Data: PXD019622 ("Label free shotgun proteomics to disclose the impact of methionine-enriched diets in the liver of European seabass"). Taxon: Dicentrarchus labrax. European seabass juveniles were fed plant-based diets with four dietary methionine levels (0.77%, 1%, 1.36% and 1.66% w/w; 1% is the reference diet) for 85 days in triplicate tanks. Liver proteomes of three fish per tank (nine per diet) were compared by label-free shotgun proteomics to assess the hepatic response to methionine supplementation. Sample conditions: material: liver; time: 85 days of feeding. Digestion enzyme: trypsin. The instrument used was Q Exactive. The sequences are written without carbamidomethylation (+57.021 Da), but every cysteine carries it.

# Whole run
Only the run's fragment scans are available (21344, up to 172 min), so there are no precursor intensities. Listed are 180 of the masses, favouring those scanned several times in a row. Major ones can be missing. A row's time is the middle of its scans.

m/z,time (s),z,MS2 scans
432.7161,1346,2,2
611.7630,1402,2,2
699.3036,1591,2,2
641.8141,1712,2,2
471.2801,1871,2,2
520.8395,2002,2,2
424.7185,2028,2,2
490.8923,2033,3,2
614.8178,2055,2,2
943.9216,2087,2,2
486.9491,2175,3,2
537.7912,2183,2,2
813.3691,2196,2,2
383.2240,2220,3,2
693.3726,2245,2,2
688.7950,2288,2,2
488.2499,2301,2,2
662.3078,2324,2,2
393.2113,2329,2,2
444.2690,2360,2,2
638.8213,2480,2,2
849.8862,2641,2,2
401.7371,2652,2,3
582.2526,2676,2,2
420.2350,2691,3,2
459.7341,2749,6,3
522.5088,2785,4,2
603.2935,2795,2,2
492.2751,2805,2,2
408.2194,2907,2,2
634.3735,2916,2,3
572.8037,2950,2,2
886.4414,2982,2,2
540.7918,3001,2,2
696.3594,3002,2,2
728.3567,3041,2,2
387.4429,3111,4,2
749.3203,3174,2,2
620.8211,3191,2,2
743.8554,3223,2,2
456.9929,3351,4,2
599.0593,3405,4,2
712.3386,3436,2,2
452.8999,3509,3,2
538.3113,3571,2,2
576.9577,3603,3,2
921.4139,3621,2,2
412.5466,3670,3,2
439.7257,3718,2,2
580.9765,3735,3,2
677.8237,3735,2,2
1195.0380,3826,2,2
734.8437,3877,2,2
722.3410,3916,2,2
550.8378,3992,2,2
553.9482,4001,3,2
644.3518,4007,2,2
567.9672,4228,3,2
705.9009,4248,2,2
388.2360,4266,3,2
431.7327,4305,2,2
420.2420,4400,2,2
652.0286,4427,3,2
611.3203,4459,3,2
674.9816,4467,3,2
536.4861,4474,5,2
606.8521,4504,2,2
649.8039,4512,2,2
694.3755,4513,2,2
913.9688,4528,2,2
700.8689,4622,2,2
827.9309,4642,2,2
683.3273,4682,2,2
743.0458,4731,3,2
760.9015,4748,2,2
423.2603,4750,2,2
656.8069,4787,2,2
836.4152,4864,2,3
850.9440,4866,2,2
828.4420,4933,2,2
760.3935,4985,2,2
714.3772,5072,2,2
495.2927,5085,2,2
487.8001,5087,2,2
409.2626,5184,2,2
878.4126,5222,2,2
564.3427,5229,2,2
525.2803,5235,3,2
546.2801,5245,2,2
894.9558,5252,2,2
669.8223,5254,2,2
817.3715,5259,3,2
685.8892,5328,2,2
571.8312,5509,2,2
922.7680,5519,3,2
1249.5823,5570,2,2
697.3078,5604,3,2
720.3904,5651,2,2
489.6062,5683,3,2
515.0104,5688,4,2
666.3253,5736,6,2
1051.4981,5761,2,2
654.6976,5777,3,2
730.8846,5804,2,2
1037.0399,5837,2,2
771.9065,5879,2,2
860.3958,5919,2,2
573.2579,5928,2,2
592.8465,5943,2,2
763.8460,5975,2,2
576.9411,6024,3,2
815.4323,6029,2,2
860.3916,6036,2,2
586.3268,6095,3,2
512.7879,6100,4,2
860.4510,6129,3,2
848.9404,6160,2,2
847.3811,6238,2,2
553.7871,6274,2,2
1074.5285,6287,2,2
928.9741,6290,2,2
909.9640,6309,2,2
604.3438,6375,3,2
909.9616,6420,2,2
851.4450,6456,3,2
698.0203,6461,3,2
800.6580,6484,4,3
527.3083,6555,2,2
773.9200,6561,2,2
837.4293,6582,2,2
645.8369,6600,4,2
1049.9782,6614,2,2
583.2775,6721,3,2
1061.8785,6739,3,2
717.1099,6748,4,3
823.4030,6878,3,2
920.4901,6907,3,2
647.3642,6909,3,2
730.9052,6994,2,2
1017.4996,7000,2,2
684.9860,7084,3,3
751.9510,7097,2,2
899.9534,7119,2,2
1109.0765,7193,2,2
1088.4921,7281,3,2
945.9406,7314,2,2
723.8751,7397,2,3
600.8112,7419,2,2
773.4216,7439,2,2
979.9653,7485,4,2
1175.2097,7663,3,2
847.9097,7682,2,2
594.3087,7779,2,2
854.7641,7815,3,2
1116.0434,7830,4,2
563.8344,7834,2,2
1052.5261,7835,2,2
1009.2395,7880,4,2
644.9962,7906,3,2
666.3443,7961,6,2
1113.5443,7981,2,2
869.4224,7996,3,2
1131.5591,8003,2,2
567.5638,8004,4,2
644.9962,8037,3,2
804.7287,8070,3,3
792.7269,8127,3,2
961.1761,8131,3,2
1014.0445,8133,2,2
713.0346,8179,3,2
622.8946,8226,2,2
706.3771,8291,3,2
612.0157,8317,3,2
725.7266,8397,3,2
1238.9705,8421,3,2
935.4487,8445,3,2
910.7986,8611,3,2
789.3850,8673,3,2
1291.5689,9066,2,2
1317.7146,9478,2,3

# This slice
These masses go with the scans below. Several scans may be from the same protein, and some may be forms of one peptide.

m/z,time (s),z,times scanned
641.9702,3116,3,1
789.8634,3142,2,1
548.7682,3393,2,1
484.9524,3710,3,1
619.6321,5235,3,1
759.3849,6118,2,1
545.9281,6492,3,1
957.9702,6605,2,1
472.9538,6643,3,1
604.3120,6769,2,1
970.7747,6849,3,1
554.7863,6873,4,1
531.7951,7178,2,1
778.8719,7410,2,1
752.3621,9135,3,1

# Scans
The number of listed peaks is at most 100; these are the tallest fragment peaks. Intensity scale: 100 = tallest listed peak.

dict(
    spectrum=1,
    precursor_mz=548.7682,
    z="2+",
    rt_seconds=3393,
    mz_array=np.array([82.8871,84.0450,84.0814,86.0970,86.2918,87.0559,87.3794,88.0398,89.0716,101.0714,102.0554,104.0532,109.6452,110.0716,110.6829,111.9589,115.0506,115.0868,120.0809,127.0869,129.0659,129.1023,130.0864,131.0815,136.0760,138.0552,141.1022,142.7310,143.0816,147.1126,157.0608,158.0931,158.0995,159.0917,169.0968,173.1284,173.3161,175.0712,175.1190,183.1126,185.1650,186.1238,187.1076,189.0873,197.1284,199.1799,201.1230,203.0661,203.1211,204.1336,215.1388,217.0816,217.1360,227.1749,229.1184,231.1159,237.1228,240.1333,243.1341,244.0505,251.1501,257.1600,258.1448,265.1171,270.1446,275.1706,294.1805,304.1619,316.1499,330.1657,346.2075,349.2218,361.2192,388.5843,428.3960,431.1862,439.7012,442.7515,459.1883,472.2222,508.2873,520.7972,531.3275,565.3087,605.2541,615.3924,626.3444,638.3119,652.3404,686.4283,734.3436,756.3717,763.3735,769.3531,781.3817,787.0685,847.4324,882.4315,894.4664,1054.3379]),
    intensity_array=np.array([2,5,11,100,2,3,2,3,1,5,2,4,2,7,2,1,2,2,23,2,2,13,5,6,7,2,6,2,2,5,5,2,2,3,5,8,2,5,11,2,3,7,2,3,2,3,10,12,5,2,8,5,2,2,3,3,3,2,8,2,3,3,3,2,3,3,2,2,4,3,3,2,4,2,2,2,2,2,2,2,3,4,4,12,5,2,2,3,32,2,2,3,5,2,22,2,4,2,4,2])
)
Annotated peaks:
175.1190  y1 +R
361.2192  y3 +SV
508.2873  y4 +F
565.3087  y5 +G
652.3404  y6 +S
781.3817  y7 +E
894.4664  y8 +I
203.0661  b2 +SD
316.1499  b3 +I
158.0931  y1-NH3
257.1600  y2-NH3
763.3735  y7-H2O
175.0712  a2
169.0968  internal SV-H2O
187.1076  internal SV
201.1230  internal DI-CO
215.1388  internal IE-CO
229.1184  internal DI
243.1341  internal IE
84.0450  imm. E-H2O
86.0970  imm. L/I
88.0398  imm. D
102.0554  imm. E
120.0809  imm. F
Potential peptides:
1. SDIESGFSVR [0.99]
Protein: Retinoic acid receptor responder protein 2 (LOC127369750, E6ZJ76)
Likely also present: TDLMEYAQK, 2+, precursor 549.76. Ions: y1 147.1126, b2 217.0816, y2 275.1706, b3 330.1657, y3 346.2075, y5 638.3119, y6 769.3531

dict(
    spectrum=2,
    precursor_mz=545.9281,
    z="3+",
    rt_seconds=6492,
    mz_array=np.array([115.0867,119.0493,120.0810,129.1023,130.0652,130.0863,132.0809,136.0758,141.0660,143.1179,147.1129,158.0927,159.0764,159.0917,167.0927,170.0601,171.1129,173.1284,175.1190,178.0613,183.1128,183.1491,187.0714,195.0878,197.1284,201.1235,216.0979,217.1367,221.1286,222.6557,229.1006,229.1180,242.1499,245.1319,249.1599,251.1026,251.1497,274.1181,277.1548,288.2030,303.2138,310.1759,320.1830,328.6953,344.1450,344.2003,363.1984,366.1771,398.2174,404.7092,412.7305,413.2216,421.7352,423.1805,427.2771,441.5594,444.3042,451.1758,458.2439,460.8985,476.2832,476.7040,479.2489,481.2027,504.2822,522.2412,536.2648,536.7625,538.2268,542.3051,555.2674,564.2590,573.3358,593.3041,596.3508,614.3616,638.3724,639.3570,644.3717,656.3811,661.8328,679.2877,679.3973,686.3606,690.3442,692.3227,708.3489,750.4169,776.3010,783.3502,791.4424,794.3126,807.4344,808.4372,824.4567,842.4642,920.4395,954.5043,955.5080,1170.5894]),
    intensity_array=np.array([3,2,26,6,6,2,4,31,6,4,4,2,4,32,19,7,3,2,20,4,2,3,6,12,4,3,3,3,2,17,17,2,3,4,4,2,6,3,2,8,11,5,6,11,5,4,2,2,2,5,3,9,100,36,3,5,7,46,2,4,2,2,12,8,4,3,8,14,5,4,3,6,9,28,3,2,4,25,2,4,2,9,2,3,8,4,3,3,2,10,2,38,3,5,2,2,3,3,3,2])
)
Annotated peaks: -
Potential peptides: unknown

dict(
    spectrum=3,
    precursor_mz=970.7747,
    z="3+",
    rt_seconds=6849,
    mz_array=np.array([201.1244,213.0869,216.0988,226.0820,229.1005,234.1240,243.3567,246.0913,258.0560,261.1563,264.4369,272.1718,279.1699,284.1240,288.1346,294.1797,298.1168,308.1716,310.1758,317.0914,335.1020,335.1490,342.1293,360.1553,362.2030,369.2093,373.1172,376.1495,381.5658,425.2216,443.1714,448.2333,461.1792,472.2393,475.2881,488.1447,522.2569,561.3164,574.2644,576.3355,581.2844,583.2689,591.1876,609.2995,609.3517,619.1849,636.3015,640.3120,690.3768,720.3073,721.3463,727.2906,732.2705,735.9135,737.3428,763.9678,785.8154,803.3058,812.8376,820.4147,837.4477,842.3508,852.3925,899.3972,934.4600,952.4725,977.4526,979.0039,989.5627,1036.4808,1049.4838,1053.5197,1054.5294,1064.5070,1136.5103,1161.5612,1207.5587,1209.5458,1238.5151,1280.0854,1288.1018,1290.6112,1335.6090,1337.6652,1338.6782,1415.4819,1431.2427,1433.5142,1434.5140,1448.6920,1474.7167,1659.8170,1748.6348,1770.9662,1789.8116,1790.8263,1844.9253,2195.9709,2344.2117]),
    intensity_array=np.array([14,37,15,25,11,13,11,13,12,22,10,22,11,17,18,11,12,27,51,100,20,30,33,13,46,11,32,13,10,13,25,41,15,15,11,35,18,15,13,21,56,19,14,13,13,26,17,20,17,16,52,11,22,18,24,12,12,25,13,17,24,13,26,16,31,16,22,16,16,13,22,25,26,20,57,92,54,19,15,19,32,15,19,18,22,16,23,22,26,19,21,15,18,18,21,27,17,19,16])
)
Annotated peaks:
335.1490  y2 +CR
448.2333  y3 +I
561.3164  y4 +I
721.3463  y5 +C
820.4147  y6 +V
934.4600  y7 +N
1049.4838  y8 +D
1136.5103  y9 +S
1207.5587  y10 +A
1335.6090  y11 +Q
1448.6920  y12 +L
1789.8116  y15 +PED
246.0913  b2 +NM
461.1792  b4 +NT
574.2644  b5 +L
443.1714  b4-H2O
720.3073  b6-NH3
284.1240  internal PDA
342.1293  internal PED
376.1495  internal YPD
583.2689  internal PEDLQ
1790.8263  y15 isotope
Potential peptides:
1. NMNTLYPDATPEDLQASDNVCIICR [0.99]
Protein: RING-type E3 ubiquitin transferase (A0A8C4GLV0)

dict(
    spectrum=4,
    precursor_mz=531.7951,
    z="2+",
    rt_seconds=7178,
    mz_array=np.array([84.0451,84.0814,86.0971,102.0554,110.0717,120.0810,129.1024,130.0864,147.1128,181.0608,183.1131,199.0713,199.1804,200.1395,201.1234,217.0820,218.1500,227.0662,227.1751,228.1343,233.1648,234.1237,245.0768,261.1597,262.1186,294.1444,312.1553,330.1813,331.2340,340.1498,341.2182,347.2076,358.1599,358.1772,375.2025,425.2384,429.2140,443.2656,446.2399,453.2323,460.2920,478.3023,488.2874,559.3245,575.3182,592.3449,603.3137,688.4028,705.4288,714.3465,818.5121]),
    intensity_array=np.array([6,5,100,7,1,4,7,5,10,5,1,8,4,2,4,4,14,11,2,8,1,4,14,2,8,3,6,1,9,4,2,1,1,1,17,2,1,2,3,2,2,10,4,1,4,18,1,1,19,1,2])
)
Annotated peaks:
147.1128  y1 +K
218.1500  y2 +A
331.2340  y3 +L
478.3023  y4 +F
592.3449  y5 +N
705.4288  y6 +L
818.5121  y7 +I
245.0768  b2 +ED
358.1599  b3 +I
129.1024  y1-H2O
130.0864  y1-NH3
200.1395  y2-H2O
201.1234  y2-NH3
460.2920  y4-H2O
575.3182  y5-NH3
688.4028  y6-NH3
227.0662  b2-H2O
340.1498  b3-H2O
453.2323  b4-H2O
714.3465  b6-H2O
102.0554  a1
217.0820  a2
199.1804  internal IL-CO
227.1751  internal IL
228.1343  internal LN
233.1648  internal FL-CO
234.1237  internal NF-CO
261.1597  internal FL
262.1186  internal NF
341.2182  internal ILN
375.2025  internal LNF
446.2399  internal NFLA
488.2874  internal ILNF
84.0451  imm. E-H2O
84.0814  imm. K-NH3
86.0971  imm. L/I
120.0810  imm. F
Potential peptides:
1. EDILNFLAK [0.99]
Protein: Dihydrolipoamide acetyltransferase component of pyruvate dehydrogenase complex (dbt, A0A8C4DXP5)

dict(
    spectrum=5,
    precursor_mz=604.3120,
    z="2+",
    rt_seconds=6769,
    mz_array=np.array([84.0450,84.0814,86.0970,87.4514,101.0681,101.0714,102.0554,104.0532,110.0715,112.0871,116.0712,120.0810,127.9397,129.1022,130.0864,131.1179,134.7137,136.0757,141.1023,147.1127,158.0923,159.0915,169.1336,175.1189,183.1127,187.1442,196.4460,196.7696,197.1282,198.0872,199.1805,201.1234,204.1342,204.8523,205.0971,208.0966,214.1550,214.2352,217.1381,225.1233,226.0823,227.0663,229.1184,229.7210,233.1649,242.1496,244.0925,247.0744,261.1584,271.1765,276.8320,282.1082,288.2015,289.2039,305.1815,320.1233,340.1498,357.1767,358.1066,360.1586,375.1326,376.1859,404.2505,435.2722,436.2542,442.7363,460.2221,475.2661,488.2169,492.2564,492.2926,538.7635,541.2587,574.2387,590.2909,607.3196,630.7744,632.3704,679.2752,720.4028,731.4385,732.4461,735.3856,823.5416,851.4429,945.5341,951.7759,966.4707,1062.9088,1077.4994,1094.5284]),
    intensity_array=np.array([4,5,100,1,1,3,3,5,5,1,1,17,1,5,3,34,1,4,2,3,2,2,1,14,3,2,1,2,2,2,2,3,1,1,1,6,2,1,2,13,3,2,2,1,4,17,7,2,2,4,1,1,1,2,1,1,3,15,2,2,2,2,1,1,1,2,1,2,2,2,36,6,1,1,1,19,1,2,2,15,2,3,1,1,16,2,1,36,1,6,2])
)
Annotated peaks:
175.1189  y1 +R
288.2015  y2 +I
435.2722  y3 +F
492.2926  y4 +G
607.3196  y5 +D
720.4028  y6 +L
851.4429  y7 +M
966.4707  y8 +D
1094.5284  y9 +Q
242.1496  b2 +LQ
357.1767  b3 +D
488.2169  b4 +M
158.0923  y1-NH3
271.1765  y2-NH3
475.2661  y4-NH3
590.2909  y5-NH3
1077.4994  y9-NH3
538.7635  y9-H2O(2+)
225.1233  b2-NH3
340.1498  b3-NH3
214.1550  a2
460.2221  a4
201.1234  internal LD-CO
205.0971  internal GF
229.1184  internal LD
233.1649  internal FI-CO
244.0925  internal QD
247.0744  internal DM
261.1584  internal FI
320.1233  internal DGF
360.1586  internal DML
375.1326  internal QDM
84.0450  imm. Q-NH3
86.0970  imm. L/I
101.0714  imm. Q
104.0532  imm. M
112.0871  imm. R-NH3
120.0810  imm. F
Potential peptides:
1. LQDMLDGFIR [0.99]
Protein: Eukaryotic translation initiation factor 5 (eif5, A0A8C4DTQ0)

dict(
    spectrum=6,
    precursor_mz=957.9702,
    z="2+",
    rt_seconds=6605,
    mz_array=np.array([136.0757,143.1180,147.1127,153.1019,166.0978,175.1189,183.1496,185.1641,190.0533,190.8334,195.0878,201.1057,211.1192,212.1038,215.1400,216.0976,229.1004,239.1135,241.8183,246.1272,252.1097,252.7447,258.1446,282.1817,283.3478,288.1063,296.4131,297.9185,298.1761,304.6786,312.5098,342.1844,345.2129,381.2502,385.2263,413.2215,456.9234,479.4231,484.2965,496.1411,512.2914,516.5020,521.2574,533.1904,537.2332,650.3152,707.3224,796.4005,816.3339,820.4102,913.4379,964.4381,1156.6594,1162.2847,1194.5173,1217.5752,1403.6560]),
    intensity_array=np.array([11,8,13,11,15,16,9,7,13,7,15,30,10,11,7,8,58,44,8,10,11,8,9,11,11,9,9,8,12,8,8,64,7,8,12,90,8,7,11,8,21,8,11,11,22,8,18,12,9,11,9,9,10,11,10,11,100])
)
Annotated peaks:
147.1127  y1 +K
521.2574  y5
707.3224  y7 +GE
820.4102  y8 +L
1403.6560  y13
229.1004  b2 +PM
342.1844  b3 +L
413.2215  b4 +A
512.2914  b5 +V
258.1446  y2-H2O
201.1057  a2
385.2263  a4
484.2965  a5
381.2502  internal LAVP
Potential peptides:
1. PMLAVPIEEDLGESTGEK [0.90]
Protein: Proline dehydrogenase (PRODH2, E6ZH40)

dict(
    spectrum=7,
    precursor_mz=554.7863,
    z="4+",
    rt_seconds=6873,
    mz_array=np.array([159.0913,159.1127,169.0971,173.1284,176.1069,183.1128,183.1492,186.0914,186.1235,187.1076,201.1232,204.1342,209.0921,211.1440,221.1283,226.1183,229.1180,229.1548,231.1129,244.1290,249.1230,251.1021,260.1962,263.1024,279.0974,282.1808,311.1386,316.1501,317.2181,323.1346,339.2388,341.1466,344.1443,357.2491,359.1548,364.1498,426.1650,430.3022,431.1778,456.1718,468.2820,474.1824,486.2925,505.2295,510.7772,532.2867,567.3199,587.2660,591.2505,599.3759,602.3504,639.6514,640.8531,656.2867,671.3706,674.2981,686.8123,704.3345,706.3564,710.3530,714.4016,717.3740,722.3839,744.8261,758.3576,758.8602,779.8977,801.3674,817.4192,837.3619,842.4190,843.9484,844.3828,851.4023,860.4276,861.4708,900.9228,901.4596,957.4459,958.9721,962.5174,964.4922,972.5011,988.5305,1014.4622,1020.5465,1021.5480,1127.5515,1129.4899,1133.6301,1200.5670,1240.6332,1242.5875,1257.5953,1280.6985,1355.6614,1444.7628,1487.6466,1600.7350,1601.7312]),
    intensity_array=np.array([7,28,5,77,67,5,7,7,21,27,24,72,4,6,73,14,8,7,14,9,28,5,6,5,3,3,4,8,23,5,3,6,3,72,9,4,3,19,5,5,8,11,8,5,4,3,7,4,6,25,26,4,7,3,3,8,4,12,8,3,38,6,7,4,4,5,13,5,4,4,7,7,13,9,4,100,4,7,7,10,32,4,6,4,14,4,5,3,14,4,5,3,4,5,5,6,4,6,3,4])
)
Annotated peaks:
204.1342  y2 +GK
317.2181  y3 +L
159.1127  y3(2+)
430.3022  y4 +I
602.3504  y6 +GD
717.3740  y7 +D
1020.5465  y9 +FR
510.7772  y9(2+)
1133.6301  y10 +L
567.3199  y10(2+)
1280.6985  y11 +F
640.8531  y11(2+)
722.3839  y12(2+) +Y
779.8977  y13(2+) +D
843.9484  y14(2+) +K
901.4596  y15(2+) +D
958.9721  y16(2+) +D
639.6514  y16(3+)
706.3564  y18(3+) +SL
187.1076  b2 +VS
186.1235  y2-H2O
169.0971  b2-H2O
282.1808  b3-H2O
316.1501  internal SLD
344.1443  internal LDD
359.1548  internal DDK
426.1650  internal DYF
431.1778  internal SLDD
474.1824  internal DDKD
532.2867  internal LFRD
1021.5480  y9 isotope
Potential peptides:
1. VSLDDKDYFLFRDGDILGK [0.99]
Protein: 10 kDa heat shock protein, mitochondrial (A0A8K2A5H0)

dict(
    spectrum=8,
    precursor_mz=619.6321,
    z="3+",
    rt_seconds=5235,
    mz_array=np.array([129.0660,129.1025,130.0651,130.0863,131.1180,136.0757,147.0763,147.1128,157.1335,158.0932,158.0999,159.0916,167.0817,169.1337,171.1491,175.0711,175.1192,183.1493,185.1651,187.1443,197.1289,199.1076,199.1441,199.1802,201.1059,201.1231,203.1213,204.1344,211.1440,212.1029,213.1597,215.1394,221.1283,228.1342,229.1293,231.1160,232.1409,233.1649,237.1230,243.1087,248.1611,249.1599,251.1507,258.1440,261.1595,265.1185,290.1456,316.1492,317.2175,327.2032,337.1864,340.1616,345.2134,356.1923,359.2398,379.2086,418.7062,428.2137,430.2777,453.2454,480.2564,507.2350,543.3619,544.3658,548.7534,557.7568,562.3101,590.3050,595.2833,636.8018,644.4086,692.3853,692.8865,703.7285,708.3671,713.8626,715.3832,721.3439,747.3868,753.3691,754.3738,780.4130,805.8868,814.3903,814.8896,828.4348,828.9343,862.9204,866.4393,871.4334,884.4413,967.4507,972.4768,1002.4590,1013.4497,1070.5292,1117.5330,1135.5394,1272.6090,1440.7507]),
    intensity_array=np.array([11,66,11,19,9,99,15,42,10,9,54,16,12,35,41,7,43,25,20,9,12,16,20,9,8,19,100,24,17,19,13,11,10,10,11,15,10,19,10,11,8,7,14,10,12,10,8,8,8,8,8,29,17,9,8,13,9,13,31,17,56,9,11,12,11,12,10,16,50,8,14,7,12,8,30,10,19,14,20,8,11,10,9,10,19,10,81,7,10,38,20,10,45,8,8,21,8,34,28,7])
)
Annotated peaks: -
Potential peptides: no reliable match

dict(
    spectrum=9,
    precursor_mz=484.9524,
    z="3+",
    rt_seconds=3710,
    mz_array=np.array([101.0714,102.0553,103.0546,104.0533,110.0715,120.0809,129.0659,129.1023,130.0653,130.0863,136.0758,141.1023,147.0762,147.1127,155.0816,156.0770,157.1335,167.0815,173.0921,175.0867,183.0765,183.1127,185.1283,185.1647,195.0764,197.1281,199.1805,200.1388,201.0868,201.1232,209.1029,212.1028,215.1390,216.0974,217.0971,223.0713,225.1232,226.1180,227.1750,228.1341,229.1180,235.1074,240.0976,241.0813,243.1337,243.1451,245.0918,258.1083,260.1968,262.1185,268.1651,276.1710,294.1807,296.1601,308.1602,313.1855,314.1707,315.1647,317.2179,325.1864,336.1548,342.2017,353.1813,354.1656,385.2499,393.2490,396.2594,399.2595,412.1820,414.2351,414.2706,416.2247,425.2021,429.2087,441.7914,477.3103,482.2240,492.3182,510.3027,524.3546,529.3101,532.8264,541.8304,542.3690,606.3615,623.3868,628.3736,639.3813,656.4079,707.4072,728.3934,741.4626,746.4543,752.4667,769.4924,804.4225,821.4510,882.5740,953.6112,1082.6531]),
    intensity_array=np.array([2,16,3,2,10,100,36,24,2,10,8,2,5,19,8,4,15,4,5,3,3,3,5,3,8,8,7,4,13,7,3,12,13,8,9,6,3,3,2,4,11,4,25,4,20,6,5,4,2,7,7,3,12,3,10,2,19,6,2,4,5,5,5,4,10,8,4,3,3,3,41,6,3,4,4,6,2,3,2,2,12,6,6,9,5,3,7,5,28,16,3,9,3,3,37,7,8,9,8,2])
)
Annotated peaks:
147.1127  y1 +K
260.1968  y2 +L
317.2179  y3 +G
414.2706  y4 +P
542.3690  y5 +K
656.4079  y6 +N
769.4924  y7 +L
385.2499  y7(2+)
882.5740  y8 +I
441.7914  y8(2+)
953.6112  y9 +A
477.3103  y9(2+)
1082.6531  y10 +E
541.8304  y10(2+)
258.1083  b2 +EQ
129.1023  y1-H2O
130.0863  y1-NH3
396.2594  y4-H2O
639.3813  y6-NH3
752.4667  y7-NH3
532.8264  y10-H2O(2+)
240.0976  b2-H2O
241.0813  b2-NH3
353.1813  b3-H2O
354.1656  b3-NH3
482.2240  b4-H2O
102.0553  a1
268.1651  internal PGL
296.1601  internal IEA-H2O
314.1707  internal IEA
101.0714  imm. Q
Potential peptides:
1. EQIEAILNKPGLK [0.99]
Protein: aldose reductase (LOC127359131, A0A8P4G4T6)

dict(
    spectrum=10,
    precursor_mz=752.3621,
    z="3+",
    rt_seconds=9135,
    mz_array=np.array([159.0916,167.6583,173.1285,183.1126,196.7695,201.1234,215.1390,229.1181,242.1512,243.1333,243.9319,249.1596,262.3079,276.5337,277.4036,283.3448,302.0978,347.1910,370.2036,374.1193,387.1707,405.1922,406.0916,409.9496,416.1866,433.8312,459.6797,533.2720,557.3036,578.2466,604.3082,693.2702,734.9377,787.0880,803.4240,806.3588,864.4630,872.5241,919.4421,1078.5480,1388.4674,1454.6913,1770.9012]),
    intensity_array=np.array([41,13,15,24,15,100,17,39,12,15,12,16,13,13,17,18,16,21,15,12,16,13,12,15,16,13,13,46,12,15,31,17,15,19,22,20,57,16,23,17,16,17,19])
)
Annotated peaks:
347.1910  y3 +AEK
533.2720  y4 +W
604.3082  y5 +A
864.4630  y7 +IF
1078.5480  y9 +DV
229.1181  b2 +DL
578.2466  b5 +YDA
693.2702  b6 +D
806.3588  b7 +L
919.4421  b8 +L
201.1234  a2
215.1390  internal LE-CO
243.1333  internal LE
302.0978  internal DAD
374.1193  internal EED
405.1922  internal FAW
159.0916  imm. W
Potential peptides:
1. DLYDADLLEEDVIFAWAEK [0.99]
Protein: Eukaryotic translation initiation factor 5 (eif5, A0A8C4DTQ0)

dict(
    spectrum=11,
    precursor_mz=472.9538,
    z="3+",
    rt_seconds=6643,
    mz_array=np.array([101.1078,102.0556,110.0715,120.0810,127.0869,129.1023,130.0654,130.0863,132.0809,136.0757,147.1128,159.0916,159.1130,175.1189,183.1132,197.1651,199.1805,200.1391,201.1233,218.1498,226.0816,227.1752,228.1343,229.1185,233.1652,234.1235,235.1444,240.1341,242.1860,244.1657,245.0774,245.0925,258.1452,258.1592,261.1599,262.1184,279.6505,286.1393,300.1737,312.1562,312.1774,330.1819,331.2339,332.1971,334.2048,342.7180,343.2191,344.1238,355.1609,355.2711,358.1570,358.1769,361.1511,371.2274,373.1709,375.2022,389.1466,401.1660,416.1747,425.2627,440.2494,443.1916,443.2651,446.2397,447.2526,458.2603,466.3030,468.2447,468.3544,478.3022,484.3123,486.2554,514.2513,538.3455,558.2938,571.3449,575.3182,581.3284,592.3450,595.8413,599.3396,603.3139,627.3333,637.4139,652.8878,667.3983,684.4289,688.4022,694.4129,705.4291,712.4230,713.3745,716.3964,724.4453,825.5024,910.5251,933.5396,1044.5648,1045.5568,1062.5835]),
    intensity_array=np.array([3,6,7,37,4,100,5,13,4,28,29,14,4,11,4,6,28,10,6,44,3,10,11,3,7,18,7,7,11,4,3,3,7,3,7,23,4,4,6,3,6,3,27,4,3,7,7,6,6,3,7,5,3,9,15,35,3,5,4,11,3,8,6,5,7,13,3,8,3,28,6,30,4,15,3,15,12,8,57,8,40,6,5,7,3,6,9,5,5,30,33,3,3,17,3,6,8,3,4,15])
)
Compared with scan 4, the neutral mass is about 354.26 Da heavier. Recurring here: scan 4's y1, y2, y3, y4, y5 and y6. Moved by the same mass: scan 4's b2 to 599.3396 (b5 here), b3 to 712.4230 (b6 here).
Annotated peaks:
147.1128  y1 +K
218.1498  y2 +A
331.2339  y3 +L
478.3022  y4 +F
592.3450  y5 +N
705.4291  y6 +L
933.5396  y8 +DI
1062.5835  y9 +E
595.8413  y10(2+) +K
227.1752  b2 +IL
355.2711  b3 +K
484.3123  b4 +E
599.3396  b5 +D
300.1737  b5(2+)
712.4230  b6 +I
825.5024  b7 +L
129.1023  y1-H2O
130.0863  y1-NH3
200.1391  y2-H2O
201.1233  y2-NH3
575.3182  y5-NH3
688.4022  y6-NH3
1044.5648  y9-H2O
1045.5568  y9-NH3
466.3030  b4-H2O
581.3284  b5-H2O
694.4129  b6-H2O
199.1805  a2
571.3449  a5
684.4289  a6
228.1343  internal LN
229.1185  internal DI
233.1652  internal FL-CO
234.1235  internal NF-CO
240.1341  internal KE-H2O
242.1860  internal LK
245.0774  internal ED
258.1452  internal KE
261.1599  internal FL
262.1184  internal NF
332.1971  internal FLA
355.1609  internal KED-H2O
371.2274  internal LKE
373.1709  internal KED
375.2022  internal LNF
446.2397  internal NFLA
486.2554  internal LKED
101.1078  imm. K
102.0556  imm. E
120.0810  imm. F
Potential peptides:
1. ILKEDILNFLAK [0.99]
Protein: Dihydrolipoamide acetyltransferase component of pyruvate dehydrogenase complex (dbt, A0A8C4DXP5)

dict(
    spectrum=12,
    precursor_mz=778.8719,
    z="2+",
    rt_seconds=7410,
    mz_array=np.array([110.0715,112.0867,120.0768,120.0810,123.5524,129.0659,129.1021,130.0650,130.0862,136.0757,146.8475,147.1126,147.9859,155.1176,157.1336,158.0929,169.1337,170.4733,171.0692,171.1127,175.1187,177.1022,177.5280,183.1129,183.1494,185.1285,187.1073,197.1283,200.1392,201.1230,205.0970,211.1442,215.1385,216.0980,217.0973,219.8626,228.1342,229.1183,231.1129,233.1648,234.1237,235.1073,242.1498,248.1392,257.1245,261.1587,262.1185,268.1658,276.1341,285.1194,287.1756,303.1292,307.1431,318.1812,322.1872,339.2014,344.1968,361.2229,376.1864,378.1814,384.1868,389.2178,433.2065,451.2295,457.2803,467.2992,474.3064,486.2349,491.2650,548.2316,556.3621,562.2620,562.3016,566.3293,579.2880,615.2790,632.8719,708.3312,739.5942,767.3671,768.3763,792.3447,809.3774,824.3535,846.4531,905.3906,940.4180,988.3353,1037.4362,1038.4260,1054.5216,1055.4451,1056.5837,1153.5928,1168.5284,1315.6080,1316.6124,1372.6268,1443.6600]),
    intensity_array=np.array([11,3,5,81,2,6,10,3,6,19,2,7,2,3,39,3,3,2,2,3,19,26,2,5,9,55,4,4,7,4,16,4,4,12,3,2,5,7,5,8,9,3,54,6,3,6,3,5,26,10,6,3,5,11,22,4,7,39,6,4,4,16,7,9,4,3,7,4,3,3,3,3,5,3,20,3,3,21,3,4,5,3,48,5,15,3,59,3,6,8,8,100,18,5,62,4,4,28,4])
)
Annotated peaks:
175.1187  y1 +R
322.1872  y2 +F
451.2295  y3 +E
579.2880  y4 +Q
708.3312  y5 +E
809.3774  y6 +T
940.4180  y7 +M
1055.4451  y8 +D
1168.5284  y9 +L
1315.6080  y10 +F
1372.6268  y11 +G
1443.6600  y12 +A
185.1285  b2 +LA
242.1498  b3 +G
389.2178  b4 +F
158.0929  y1-NH3
562.2620  y4-NH3
792.3447  y6-NH3
1037.4362  y8-H2O
1038.4260  y8-NH3
157.1336  a2
361.2229  a4
129.0659  internal AG
177.1022  internal GF-CO
201.1230  internal LD-CO
205.0970  internal GF
229.1183  internal LD
233.1648  internal FL-CO
261.1587  internal FL
276.1341  internal AGF
318.1812  internal GFL
376.1864  internal FLD
433.2065  internal GFLD
112.0867  imm. R-NH3
120.0810  imm. F
1316.6124  y10 isotope
Potential peptides:
1. LAGFLDMTEQEFR [0.99]
Protein: Eukaryotic translation initiation factor 3 subunit L (EIF3L, A0A8C4ETX0)

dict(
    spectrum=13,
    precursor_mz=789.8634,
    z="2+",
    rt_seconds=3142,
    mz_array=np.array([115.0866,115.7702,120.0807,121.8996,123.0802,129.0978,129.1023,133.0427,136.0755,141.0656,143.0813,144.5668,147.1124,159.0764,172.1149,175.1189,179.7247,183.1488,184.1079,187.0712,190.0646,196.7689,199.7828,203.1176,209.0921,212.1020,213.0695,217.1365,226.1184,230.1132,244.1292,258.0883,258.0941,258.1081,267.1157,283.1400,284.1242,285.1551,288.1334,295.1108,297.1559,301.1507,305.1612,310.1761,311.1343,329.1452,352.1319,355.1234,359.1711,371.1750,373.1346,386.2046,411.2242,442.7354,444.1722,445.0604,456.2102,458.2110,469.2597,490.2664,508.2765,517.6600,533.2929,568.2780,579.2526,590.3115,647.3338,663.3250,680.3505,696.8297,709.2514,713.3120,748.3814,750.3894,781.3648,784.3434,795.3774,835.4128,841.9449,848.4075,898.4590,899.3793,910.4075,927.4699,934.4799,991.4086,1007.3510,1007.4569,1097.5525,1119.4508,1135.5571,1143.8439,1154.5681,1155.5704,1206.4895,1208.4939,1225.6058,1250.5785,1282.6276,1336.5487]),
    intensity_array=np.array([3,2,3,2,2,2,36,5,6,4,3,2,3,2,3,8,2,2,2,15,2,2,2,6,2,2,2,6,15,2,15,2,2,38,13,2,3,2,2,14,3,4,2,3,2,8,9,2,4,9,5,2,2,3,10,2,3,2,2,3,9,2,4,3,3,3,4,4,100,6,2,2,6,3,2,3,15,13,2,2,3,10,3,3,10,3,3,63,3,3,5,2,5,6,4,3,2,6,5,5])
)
Annotated peaks: -
Potential peptides: no reliable match

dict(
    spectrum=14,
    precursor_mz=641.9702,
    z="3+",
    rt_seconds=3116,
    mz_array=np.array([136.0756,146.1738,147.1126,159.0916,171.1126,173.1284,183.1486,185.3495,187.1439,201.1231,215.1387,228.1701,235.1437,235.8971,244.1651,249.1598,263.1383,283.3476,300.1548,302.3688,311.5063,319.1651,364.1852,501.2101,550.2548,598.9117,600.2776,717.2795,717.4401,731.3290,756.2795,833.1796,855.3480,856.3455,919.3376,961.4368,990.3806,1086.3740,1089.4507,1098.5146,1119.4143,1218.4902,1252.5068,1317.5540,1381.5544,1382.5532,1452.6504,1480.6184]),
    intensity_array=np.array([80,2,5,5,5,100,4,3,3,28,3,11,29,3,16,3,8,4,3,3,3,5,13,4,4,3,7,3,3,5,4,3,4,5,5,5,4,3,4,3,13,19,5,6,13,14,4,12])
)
Annotated peaks:
244.1651  y2 +KP
961.4368  y9
1098.5146  y10 +H
731.3290  y13(2+) +AEY
201.1231  b2 +SL
364.1852  b3 +Y
173.1284  a2
171.1126  internal VA
228.1701  internal VK
235.1437  internal YV-CO
263.1383  internal YV
300.1548  internal VAE
501.2101  internal AEYH
136.0756  imm. Y
Potential peptides:
1. SLYVAEYHSESGEEVKP [0.90]
Protein: RNA helicase (A0A8C4DAP8)

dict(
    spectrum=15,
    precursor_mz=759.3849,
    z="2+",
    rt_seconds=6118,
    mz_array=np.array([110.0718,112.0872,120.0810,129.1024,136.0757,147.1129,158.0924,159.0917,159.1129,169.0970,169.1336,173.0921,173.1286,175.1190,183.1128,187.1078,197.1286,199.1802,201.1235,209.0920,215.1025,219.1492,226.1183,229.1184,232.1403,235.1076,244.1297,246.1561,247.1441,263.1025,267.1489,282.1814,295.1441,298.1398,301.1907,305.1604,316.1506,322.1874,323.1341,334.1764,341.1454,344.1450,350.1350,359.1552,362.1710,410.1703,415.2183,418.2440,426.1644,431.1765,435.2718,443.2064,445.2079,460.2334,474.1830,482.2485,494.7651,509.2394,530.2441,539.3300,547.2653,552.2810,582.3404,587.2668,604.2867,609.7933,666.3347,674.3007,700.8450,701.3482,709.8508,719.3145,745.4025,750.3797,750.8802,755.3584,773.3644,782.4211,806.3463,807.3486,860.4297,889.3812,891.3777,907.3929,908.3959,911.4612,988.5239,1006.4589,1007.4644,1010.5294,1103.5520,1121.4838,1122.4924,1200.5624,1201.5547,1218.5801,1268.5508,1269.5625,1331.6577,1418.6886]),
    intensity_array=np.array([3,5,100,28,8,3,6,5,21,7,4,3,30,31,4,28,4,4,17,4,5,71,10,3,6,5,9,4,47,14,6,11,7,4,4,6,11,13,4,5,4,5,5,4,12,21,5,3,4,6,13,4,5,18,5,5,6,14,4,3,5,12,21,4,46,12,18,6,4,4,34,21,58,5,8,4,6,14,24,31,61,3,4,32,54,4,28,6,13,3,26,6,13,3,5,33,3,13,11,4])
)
Compared with scan 7, this peptide measures about 698.36 Da lighter. The peaks in common include scan 7's b2. Shifted by that mass, divided by the ion's charge: scan 7's y9 to 322.1874 (y2 here), y10 to 435.2718 (y3 here), y11 to 582.3404 (y4 here), y14(2+) to 494.7651 (y7(2+) here), y15(2+) to 552.2810 (y8(2+) here).
Annotated peaks:
175.1190  y1 +R
322.1874  y2 +F
435.2718  y3 +L
582.3404  y4 +F
745.4025  y5 +Y
860.4297  y6 +D
988.5239  y7 +K
494.7651  y7(2+)
1103.5520  y8 +D
552.2810  y8(2+)
1218.5801  y9 +D
609.7933  y9(2+)
1331.6577  y10 +L
666.3347  y10(2+)
1418.6886  y11 +S
709.8508  y11(2+)
187.1078  b2 +VS
415.2183  b4 +LD
530.2441  b5 +D
773.3644  b7 +KD
158.0924  y1-NH3
305.1604  y2-NH3
418.2440  y3-NH3
1200.5624  y9-H2O
1201.5547  y9-NH3
700.8450  y11-H2O(2+)
169.0970  b2-H2O
282.1814  b3-H2O
755.3584  b7-H2O
159.1129  a2
750.3797  precursor-H2O(2+)
173.1286  internal SL-CO
183.1128  internal SL-H2O
201.1235  internal SL
229.1184  internal LD
244.1297  internal DK
298.1398  internal SLD-H2O
316.1506  internal SLD
344.1450  internal LDD
359.1552  internal DDK
426.1644  internal DYF
431.1765  internal SLDD
474.1830  internal DDKD
112.0872  imm. R-NH3
120.0810  imm. F
136.0757  imm. Y
701.3482  y11-H2O(2+) isotope
750.8802  precursor-H2O(2+) isotope
Potential peptides:
1. VSLDDKDYFLFR [0.99]
Protein: 10 kDa heat shock protein, mitochondrial (A0A8K2A5H0)

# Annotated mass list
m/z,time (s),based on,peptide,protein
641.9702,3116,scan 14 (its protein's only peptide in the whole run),SLYVAEYHSESGEEVKP,RNA helicase (A0A8C4DAP8) (rests on one peptide)
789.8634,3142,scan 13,no label,-
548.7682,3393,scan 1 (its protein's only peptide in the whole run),SDIESGFSVR,Retinoic acid receptor responder protein 2 (E6ZJ76) (rests on one peptide)
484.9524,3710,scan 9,EQIEAILNKPGLK,aldose reductase (A0A8P4G4T6)
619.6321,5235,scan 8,no label,-
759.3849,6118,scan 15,VSLDDKDYFLFR,"10 kDa heat shock protein, mitochondrial (A0A8K2A5H0)"
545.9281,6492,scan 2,no label,-
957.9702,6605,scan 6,PMLAVPIEEDLGESTGEK,PRODH2
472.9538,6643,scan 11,ILKEDILNFLAK,dbt
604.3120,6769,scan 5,LQDMLDGFIR,eif5
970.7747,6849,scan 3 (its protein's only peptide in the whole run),NMNTLYPDATPEDLQASDNVCIICR,RING-type E3 ubiquitin transferase (A0A8C4GLV0) (rests on one peptide)
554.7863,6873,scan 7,VSLDDKDYFLFRDGDILGK,"10 kDa heat shock protein, mitochondrial (A0A8K2A5H0)"
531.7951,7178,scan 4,EDILNFLAK,dbt
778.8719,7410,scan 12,LAGFLDMTEQEFR,EIF3L
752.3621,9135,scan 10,DLYDADLLEEDVIFAWAEK,eif5

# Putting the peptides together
- Scans 4 and 11: 2 peptides of Dihydrolipoamide acetyltransferase component of pyruvate dehydrogenase complex (dbt, A0A8C4DXP5). These scans cover residues 202-213 of its 496 residues.
- Scans 5 and 10: 2 peptides of Eukaryotic translation initiation factor 5 (eif5, A0A8C4DTQ0). These scans cover residues 85-94 and 335-353 of its 436 residues.
- Scans 7 and 15: 2 peptides of 10 kDa heat shock protein, mitochondrial (A0A8K2A5H0). These scans cover residues 78-96 of its 99 residues.